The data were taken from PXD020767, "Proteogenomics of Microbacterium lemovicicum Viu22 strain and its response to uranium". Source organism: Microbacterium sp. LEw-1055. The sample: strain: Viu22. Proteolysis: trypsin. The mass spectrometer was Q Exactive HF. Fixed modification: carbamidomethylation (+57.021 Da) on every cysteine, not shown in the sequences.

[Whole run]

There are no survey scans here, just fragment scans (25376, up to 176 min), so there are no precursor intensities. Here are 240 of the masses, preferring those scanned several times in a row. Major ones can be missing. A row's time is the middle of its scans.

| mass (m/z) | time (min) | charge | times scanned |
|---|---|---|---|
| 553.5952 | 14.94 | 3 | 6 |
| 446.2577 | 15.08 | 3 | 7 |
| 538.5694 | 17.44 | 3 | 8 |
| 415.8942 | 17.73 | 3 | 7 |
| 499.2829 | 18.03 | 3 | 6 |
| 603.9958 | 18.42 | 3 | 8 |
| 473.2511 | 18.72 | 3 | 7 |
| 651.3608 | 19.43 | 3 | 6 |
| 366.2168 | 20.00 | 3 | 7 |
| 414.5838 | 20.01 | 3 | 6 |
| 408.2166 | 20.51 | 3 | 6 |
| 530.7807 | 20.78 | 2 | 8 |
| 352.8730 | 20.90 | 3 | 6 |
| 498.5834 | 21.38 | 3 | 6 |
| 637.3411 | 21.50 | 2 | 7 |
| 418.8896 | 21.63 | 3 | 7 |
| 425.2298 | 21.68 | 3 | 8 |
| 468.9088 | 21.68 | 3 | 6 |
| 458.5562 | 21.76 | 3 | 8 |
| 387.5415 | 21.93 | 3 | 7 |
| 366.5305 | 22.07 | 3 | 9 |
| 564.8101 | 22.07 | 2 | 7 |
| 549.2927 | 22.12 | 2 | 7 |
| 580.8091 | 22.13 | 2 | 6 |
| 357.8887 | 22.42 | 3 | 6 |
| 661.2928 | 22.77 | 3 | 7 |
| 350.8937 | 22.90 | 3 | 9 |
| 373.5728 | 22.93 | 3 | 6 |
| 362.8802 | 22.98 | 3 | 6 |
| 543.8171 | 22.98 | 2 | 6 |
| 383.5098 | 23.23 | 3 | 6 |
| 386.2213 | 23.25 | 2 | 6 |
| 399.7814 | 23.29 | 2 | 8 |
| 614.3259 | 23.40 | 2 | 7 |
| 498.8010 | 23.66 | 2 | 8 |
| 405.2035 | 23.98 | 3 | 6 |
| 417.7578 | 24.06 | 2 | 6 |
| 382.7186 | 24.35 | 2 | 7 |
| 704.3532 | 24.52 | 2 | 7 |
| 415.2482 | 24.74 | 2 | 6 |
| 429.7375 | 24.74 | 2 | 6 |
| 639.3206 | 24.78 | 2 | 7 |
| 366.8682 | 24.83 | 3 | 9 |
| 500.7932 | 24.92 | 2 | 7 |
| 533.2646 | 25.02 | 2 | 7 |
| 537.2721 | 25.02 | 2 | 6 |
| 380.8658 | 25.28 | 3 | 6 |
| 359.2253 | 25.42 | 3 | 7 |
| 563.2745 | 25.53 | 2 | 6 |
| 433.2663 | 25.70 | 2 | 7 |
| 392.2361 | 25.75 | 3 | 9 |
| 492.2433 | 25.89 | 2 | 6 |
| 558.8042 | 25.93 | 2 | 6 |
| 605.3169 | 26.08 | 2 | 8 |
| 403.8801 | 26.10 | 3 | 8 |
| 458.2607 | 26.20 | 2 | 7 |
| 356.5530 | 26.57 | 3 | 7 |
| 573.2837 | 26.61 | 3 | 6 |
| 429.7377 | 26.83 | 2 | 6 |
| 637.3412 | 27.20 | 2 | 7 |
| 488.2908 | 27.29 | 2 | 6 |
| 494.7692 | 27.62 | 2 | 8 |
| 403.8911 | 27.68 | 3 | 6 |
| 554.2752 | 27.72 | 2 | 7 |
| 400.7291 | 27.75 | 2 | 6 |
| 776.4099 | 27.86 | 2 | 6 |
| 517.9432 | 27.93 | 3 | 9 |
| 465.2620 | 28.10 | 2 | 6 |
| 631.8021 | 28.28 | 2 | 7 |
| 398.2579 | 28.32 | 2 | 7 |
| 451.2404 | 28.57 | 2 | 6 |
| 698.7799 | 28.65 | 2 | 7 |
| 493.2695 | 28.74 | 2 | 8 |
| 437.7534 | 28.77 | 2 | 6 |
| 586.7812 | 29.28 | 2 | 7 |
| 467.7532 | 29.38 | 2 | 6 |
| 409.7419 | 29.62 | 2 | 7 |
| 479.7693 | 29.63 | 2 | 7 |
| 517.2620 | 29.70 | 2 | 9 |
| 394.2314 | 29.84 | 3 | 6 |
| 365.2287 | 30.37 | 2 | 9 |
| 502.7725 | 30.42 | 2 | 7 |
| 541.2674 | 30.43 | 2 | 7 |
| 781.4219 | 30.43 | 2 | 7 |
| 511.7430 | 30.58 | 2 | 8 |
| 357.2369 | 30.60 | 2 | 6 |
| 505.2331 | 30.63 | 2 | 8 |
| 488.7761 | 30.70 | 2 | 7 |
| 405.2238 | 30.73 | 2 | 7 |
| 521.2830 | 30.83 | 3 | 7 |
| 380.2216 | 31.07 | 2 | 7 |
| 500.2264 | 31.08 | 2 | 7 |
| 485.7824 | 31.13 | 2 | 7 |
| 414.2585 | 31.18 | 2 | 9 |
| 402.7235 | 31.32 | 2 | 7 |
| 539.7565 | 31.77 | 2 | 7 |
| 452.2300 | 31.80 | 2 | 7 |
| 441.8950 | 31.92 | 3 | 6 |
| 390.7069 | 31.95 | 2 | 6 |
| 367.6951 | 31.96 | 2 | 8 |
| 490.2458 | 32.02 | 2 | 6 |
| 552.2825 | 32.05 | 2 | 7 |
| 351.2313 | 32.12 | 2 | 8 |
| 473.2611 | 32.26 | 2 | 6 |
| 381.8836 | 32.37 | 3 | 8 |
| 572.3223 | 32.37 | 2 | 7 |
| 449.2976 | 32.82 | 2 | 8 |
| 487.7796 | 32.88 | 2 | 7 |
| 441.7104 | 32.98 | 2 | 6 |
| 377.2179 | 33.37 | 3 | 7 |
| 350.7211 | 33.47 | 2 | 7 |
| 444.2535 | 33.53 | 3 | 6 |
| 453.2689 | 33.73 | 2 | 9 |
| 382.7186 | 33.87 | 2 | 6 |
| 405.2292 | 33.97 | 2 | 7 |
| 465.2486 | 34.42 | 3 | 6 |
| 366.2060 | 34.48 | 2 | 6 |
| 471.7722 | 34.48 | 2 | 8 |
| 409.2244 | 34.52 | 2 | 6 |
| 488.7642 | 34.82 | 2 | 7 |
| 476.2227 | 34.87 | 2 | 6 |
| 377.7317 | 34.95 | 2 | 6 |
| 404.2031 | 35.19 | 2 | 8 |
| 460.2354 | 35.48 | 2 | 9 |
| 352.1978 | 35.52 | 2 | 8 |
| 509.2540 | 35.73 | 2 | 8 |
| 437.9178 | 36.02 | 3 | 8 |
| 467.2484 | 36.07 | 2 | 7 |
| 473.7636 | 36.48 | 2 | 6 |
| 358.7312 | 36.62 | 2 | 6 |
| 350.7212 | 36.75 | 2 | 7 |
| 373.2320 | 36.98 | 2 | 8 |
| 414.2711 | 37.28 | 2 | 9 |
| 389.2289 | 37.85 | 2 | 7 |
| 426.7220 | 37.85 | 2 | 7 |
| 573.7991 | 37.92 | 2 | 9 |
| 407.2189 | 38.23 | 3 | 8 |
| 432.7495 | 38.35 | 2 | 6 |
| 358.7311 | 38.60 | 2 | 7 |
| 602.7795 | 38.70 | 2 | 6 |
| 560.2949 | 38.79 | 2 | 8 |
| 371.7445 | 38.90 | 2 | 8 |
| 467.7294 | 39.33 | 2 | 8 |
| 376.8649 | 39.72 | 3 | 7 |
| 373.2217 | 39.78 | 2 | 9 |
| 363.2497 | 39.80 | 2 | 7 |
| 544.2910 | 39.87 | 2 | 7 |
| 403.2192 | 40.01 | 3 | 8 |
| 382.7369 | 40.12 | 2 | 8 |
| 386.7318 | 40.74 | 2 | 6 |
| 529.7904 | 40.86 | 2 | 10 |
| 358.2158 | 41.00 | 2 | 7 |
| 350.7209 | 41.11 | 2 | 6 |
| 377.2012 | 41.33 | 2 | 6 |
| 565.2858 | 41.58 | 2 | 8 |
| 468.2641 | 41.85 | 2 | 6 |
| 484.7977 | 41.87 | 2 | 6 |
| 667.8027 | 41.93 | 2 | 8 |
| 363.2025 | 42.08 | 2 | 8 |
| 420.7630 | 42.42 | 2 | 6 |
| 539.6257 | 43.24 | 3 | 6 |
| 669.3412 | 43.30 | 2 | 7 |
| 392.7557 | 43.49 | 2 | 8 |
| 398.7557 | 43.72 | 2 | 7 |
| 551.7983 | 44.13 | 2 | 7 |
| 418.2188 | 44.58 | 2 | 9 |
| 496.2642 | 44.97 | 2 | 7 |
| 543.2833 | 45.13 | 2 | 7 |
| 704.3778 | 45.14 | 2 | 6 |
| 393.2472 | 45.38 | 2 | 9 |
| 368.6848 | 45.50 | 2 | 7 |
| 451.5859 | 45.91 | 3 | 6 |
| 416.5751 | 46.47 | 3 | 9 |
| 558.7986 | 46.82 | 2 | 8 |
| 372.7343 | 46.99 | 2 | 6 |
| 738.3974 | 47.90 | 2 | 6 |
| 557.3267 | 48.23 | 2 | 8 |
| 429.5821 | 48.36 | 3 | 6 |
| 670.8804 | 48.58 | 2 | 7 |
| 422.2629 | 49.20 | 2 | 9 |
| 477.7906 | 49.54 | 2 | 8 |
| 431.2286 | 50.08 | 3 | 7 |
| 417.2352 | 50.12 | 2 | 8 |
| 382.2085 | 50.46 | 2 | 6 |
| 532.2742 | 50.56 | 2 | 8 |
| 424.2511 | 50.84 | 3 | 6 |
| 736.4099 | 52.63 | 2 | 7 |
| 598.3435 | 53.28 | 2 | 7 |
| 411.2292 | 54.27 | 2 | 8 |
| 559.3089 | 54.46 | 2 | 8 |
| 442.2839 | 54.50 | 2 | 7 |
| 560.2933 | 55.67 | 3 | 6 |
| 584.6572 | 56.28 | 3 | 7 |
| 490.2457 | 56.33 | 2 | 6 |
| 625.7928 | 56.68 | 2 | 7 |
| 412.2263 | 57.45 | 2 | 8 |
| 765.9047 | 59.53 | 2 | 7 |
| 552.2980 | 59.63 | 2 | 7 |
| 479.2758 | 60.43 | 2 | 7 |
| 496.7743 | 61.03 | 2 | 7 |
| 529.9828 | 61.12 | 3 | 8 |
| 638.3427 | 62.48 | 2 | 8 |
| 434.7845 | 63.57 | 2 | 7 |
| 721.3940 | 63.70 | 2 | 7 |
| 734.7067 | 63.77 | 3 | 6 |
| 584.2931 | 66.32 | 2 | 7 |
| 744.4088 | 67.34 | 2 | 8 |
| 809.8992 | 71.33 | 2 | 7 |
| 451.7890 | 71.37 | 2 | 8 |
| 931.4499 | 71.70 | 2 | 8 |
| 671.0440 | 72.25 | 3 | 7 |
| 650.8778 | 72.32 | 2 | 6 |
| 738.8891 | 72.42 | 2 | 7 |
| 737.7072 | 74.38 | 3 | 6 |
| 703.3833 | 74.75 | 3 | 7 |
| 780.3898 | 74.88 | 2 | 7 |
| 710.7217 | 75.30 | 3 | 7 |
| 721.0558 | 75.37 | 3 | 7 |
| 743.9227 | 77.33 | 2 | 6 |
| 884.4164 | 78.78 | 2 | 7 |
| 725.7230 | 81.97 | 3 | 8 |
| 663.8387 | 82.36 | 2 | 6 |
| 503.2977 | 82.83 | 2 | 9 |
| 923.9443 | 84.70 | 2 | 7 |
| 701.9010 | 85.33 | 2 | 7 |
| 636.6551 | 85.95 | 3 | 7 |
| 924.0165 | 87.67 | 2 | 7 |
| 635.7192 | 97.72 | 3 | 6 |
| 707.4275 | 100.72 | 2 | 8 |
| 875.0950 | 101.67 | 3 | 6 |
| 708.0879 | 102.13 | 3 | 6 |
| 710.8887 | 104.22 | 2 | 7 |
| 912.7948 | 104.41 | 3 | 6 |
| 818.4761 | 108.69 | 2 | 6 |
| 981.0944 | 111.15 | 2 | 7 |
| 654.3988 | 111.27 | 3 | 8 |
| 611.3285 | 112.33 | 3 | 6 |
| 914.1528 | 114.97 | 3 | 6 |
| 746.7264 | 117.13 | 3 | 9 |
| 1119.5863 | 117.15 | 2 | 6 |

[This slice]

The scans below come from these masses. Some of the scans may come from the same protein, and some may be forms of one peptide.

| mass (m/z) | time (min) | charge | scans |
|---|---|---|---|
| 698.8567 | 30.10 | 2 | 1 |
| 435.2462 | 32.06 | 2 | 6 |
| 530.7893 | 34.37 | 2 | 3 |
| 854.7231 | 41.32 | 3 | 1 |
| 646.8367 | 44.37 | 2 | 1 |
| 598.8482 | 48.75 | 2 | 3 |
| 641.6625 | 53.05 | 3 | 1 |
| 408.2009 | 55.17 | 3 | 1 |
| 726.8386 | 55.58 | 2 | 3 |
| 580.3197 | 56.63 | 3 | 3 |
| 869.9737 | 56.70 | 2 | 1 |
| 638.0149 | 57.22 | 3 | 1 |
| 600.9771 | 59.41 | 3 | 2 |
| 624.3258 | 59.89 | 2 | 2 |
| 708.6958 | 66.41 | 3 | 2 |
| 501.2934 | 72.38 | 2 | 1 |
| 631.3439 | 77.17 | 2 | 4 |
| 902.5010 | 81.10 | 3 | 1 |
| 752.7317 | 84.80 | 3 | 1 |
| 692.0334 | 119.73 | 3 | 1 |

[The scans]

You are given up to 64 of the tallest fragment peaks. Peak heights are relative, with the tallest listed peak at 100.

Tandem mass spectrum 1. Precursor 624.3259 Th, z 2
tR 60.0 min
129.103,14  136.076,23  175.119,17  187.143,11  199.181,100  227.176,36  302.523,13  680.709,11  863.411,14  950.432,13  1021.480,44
Explained peaks: y1 +R 175.119, y6 863.411, y7 +S 950.432, y8 +A 1021.480, b2 +LI 227.176, a2 199.181, imm(Y) 136.076
Putative peptide: LIASSQYFYR
How sure: 90%
Alternative assignments: none close

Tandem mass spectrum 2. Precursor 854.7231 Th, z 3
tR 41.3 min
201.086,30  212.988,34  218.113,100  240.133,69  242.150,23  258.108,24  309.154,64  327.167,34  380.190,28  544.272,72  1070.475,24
Explained peaks: y2 +AQ 218.113, y6 544.272, b3 +GIA 242.150, y2-NH3 201.086, b13-NH3 1070.475, APA internal 240.133, AEG internal 258.108, ASAP internal 327.167
Putative peptide: GIAEGAASSNASAPATGSSSSEGAPAASAQ
How sure: 60%
Alternative assignments: none close

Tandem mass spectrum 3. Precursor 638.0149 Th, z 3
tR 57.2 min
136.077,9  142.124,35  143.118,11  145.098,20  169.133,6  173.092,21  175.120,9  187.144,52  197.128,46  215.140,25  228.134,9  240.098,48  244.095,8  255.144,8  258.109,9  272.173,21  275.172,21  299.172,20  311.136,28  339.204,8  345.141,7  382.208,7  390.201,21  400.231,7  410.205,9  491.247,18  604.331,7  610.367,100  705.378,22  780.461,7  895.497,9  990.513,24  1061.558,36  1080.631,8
Explained peaks: y1 +R 175.120, y2 +P 272.173, y3 +Q 400.231, y5 +PL 610.367, y7 +AV 780.461, y8 +D 895.497, y10 +GK 1080.631, b2 +EQ 258.109, y2-NH3 255.144, b2-H2O 240.098, b3-H2O 311.136, b4-H2O 410.205, QAV internal 299.172, PLQ internal 339.204, imm(Y) 136.077
Putative peptide: EQAVQLYGKDAVPLQPR
How sure: 99%
Alternative assignments: none close
Probably co-isolated: ITAGDLTLTDGAK (2+), giving b2 215.140, y3 275.172, y4 390.201, y5 491.247, y6 604.331, y7 705.378, y10 990.513

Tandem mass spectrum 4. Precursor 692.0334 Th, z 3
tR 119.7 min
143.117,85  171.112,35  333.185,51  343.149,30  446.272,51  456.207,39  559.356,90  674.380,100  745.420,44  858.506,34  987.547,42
Explained peaks: y3 +ASR 333.185, y4 +I 446.272, y5 +L 559.356, y6 +D 674.380, y7 +A 745.420, y8 +L 858.506, y9 +E 987.547, b2 +GL 171.112, a2 143.117, PTGAE internal 456.207
Putative peptide: GLSFGAPTGAEVELADLIASR
How sure: 90%
Alternative assignments: none close

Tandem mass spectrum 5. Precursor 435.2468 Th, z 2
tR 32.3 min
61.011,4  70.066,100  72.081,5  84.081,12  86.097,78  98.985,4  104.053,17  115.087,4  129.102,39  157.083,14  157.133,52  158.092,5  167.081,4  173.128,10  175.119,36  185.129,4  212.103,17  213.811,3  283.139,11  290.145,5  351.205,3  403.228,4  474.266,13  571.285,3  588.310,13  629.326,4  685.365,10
Explained peaks: y1 +R 175.119, y2 +D 290.145, y3 +I 403.228, y4 +A 474.266, y5 +N 588.310, y6 +P 685.365, b2 +AL 185.129, y1-NH3 158.092, y5-NH3 571.285, a2 157.133, PN internal 212.103, PNA internal 283.139, imm(P) 70.066, imm(L/I) 86.097
Putative peptide: ALPNAIDR
How sure: 99%
Alternative assignments: none close

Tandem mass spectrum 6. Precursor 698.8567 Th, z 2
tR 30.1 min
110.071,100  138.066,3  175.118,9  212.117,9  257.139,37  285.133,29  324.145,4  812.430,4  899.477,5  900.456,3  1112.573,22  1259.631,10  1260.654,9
Explained peaks: y1 +R 175.118, y7 812.430, y8 +S 899.477, y11 +GGV 1112.573, y12 +F 1259.631, b2 +HF 285.133, b3-H2O 324.145, a2 257.139, imm(H) 110.071
Putative peptide: HFGGVSPINAQNR
How sure: 90%
Alternative assignments: none close

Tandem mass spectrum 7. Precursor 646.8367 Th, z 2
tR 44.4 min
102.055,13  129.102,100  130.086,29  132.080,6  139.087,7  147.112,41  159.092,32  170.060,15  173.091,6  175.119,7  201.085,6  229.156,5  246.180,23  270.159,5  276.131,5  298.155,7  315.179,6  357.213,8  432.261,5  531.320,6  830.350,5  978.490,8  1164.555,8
Explained peaks: y1 +K 147.112, y2 +V 246.180, y8 978.490, y9 +W 1164.555, b2 +KW 315.179, y1-H2O 129.102, y1-NH3 130.086, y2-NH3 229.156, y3-H2O 357.213, b2-NH3 298.155, FQ internal 276.131, imm(E) 102.055, imm(W) 159.092
Putative peptide: KWFQDNVEVK
How sure: 90%
Alternative assignments: none close

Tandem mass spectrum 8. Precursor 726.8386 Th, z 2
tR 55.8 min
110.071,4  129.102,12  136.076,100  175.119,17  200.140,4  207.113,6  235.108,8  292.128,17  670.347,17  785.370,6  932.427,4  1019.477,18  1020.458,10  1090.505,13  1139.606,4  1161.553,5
Explained peaks: y1 +R 175.119, y6 670.347, y7 +D 785.370, y8 +F 932.427, y9 +S 1019.477, y10 +A 1090.505, y11 +A 1161.553, b3 +GAY 292.128, AY-CO internal 207.113, AY internal 235.108, imm(H) 110.071, imm(Y) 136.076
Putative peptide: GAYAASFDMGGLHR
How sure: 99%
Alternative assignments: none close
Protein: Putrescine oxidase (RSA3_17710, A0A147F2E3, Microbacterium testaceum)

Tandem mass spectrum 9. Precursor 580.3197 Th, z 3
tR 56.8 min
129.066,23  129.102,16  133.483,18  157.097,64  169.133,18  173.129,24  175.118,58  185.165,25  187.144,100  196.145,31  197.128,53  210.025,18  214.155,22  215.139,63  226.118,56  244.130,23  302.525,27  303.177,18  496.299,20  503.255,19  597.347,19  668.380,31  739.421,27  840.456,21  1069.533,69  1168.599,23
Explained peaks: y1 +R 175.118, y4 +HLA 496.299, y5 +T 597.347, y6 +A 668.380, y7 +A 739.421, y8 +T 840.456, y11 +GGD 1069.533, y12 +V 1168.599, b2 +VG 157.097, b3 +S 244.130, b3-H2O 226.118, a2 129.102, IT-CO internal 187.144, IT-H2O internal 197.128, IT internal 215.139
Putative peptide: VGSITLVGGDTAATHLAR
How sure: 99%
Alternative assignments: none close

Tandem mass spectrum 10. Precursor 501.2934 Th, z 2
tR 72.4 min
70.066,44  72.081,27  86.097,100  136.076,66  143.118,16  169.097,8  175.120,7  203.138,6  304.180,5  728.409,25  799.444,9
Explained peaks: y2 +LA 203.138, b2 +FR 304.180, b6 728.409, b7 +A 799.444, imm(P) 70.066, imm(V) 72.081, imm(L/I) 86.097
Putative peptide: FRPIVDALA
How sure: 80%
Alternative assignments: FRPLVDALA [10%]
Protein: isochorismate synthase (NS220_06685, A0A147EYI6, Microbacterium testaceum)

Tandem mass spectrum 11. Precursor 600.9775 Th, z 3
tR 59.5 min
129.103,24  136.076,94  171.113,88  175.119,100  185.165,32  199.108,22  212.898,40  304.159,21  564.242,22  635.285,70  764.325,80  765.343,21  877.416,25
Explained peaks: y1 +R 175.119, y2 +E 304.159, y4 +ME 564.242, y5 +A 635.285, y6 +E 764.325, y7 +L 877.416, b2 +TP 199.108, a2 171.113
Putative peptide: TPPKTQSALLEAMEER
How sure: 90%
Alternative assignments: none close

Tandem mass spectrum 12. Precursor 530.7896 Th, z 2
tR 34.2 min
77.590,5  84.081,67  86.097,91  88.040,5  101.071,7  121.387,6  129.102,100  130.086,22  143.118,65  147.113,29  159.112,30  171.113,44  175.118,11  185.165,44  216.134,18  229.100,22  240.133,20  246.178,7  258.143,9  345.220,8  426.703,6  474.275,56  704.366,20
Explained peaks: y1 +K 147.113, y2 +V 246.178, y4 +PM 474.275, y6 +TE 704.366, b2 +VA 171.113, b3 +S 258.143, y1-H2O 129.102, y1-NH3 130.086, b3-H2O 240.133, a2 143.118, imm(K-NH3) 84.081
Putative peptide: VASVTEPMVK
How sure: 99%
Alternative assignments: none close

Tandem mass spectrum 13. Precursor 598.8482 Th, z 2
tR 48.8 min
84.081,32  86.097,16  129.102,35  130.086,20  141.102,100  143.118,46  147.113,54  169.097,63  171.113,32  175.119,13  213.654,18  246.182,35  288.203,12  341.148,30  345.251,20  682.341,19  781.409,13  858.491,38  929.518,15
Explained peaks: y1 +K 147.113, y2 +V 246.182, y3 +V 345.251, y8 858.491, y9 +A 929.518, b2 +VA 171.113, y1-H2O 129.102, y1-NH3 130.086, a2 143.118, AP-CO internal 141.102, AP internal 169.097, PAGD internal 341.148, imm(K-NH3) 84.081, imm(L/I) 86.097
Putative peptide: VAPAGDEIVVVK
How sure: 99%
Alternative assignments: none close

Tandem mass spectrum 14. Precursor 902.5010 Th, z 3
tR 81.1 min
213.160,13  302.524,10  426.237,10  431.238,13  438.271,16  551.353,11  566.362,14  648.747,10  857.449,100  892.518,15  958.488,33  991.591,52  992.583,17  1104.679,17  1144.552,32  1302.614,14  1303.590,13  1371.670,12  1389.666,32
Explained peaks: y4 431.238, y8 857.449, y9 +T 958.488, y11 +GE 1144.552, y13 +GT 1302.614, y14 +S 1389.666, b5 426.237, b10 892.518, b11 +V 991.591, b12 +I 1104.679, y14-H2O 1371.670, LV internal 213.160, PGALV internal 438.271, PGALVI internal 551.353
Putative peptide: APASVKPGALVIVLSGTGETPETVQAGR
How sure: 90%
Alternative assignments: none close

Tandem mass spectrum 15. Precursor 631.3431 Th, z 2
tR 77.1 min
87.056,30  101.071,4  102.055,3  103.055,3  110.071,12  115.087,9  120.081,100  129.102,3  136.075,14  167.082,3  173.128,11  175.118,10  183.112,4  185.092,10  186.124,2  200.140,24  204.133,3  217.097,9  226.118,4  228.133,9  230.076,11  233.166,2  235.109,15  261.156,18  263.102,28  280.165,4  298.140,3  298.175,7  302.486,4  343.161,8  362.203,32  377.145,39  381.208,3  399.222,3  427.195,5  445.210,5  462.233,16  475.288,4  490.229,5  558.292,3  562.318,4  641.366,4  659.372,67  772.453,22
Explained peaks: y2 +GK 204.133, y3 +G 261.156, y4 +T 362.203, y5 +I 475.288, y6 +S 562.318, y7 +P 659.372, y8 +I 772.453, b2 +FD 263.102, b3 +N 377.145, b4 +I 490.229, y1-H2O 129.102, y2-H2O 186.124, y7-H2O 641.366, a2 235.109, a4 462.233, PS-H2O internal 167.082, PS internal 185.092, NI-CO internal 200.140, NI internal 228.133, DN internal 230.076, IPS-H2O internal 280.165, IPS internal 298.175, DNI internal 343.161, PSIT internal 399.222, imm(N) 87.056, imm(F) 120.081
Putative peptide: FDNIIPSITGGK
How sure: 99%
Alternative assignments: none close

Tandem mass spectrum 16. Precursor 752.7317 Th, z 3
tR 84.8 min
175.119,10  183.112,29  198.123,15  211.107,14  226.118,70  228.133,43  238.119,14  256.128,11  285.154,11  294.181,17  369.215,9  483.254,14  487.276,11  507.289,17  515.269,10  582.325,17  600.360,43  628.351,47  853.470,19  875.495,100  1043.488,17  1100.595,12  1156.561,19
Explained peaks: y2 +FK 294.181, y4 +NV 507.289, y8 875.495, y10 +PQ 1100.595, b2 +IN 228.133, b3 +G 285.154, b10 1043.488, b11 +L 1156.561, b2-NH3 211.107, PQ-CO internal 198.123, PQ internal 226.118, PGT-H2O internal 238.119, PGT internal 256.128, PGTIN internal 483.254, PGRGF internal 515.269, PGTINV internal 582.325, PGRGFL internal 628.351
Putative peptide: INGEDPGRGFLPQPGTINVFK
How sure: 90%
Alternative assignments: none close

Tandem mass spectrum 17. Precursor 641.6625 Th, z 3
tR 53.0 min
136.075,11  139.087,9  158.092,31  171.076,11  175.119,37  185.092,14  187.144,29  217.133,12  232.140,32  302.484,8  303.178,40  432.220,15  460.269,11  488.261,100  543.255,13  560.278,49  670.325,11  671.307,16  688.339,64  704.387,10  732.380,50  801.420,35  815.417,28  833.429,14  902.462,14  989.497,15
Explained peaks: y1 +R 175.119, y2 +G 232.140, y3 +A 303.178, y4 +E 432.220, y5 +Q 560.278, y6 +Q 688.339, y7 +L 801.420, y8 +T 902.462, y9 +S 989.497, b4 488.261, b6 +PF 732.380, b7 +T 833.429, y1-NH3 158.092, y5-NH3 543.255, y6-H2O 670.325, y6-NH3 671.307, b7-H2O 815.417, a4 460.269, a6 704.387, imm(Y) 136.075
Putative peptide: RPYAPFTTSTLQQEAGR
How sure: 99%
Alternative assignments: none close

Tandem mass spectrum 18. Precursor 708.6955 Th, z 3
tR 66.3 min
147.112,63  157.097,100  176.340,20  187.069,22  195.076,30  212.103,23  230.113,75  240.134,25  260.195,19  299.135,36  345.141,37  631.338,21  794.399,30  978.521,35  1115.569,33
Explained peaks: y1 +K 147.112, y2 +L 260.195, y6 631.338, y7 +Y 794.399, y9 +AL 978.521, y10 +H 1115.569, b2 +GV 157.097, b3-H2O 240.134, GE internal 187.069, NP internal 212.103, TQ internal 230.113, PSN internal 299.135, TQD internal 345.141
Putative peptide: GVTQDPSNPIHALYGENALK
How sure: 90%
Alternative assignments: none close

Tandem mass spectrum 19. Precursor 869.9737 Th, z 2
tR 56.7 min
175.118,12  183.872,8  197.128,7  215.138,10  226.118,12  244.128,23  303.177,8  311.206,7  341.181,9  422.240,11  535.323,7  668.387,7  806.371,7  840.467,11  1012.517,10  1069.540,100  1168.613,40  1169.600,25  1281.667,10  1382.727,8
Same neutral mass as scan 9, at another charge and at about the same time. The peaks in common include scan 9's b3, y1, y6, y8, y11 and y12.
Explained peaks: y1 +R 175.118, y6 668.387, y8 +TA 840.467, y10 +GD 1012.517, y11 +G 1069.540, y12 +V 1168.613, y14 +TL 1382.727, b3 +VGS 244.128, b3-H2O 226.118, IT-H2O internal 197.128, IT internal 215.138
Putative peptide: VGSITLVGGDTAATHLAR
How sure: 99%
Alternative assignments: none close

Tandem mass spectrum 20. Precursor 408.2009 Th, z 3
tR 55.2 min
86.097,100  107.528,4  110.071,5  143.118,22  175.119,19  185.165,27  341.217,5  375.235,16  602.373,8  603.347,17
Explained peaks: no ion series assigned
Putative peptide: unknown

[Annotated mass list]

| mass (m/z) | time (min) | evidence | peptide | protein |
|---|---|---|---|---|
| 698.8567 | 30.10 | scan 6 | HFGGVSPINAQNR | - |
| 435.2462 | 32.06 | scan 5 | ALPNAIDR | - |
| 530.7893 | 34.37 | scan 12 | VASVTEPMVK | - |
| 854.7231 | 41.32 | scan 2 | GIAEGAASSNASAPATGSSSSEGAPAASAQ (uncertain) | - |
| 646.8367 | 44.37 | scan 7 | KWFQDNVEVK | - |
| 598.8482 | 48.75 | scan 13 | VAPAGDEIVVVK | - |
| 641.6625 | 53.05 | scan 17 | RPYAPFTTSTLQQEAGR | - |
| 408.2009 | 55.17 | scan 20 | no label | - |
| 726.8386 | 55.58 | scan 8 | GAYAASFDMGGLHR | Putrescine oxidase (A0A147F2E3) |
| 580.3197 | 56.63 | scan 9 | VGSITLVGGDTAATHLAR | - |
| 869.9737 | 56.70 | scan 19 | VGSITLVGGDTAATHLAR | - |
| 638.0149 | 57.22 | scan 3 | EQAVQLYGKDAVPLQPR | - |
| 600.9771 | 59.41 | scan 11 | TPPKTQSALLEAMEER | - |
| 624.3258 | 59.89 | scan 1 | LIASSQYFYR | - |
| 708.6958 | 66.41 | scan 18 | GVTQDPSNPIHALYGENALK | - |
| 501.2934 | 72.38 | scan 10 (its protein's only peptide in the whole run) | FRPIVDALA (I or L uncertain) | isochorismate synthase (A0A147EYI6) (rests on one peptide) |
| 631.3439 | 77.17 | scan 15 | FDNIIPSITGGK | - |
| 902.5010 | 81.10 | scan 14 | APASVKPGALVIVLSGTGETPETVQAGR | - |
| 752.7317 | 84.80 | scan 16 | INGEDPGRGFLPQPGTINVFK | - |
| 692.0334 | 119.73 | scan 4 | GLSFGAPTGAEVELADLIASR | - |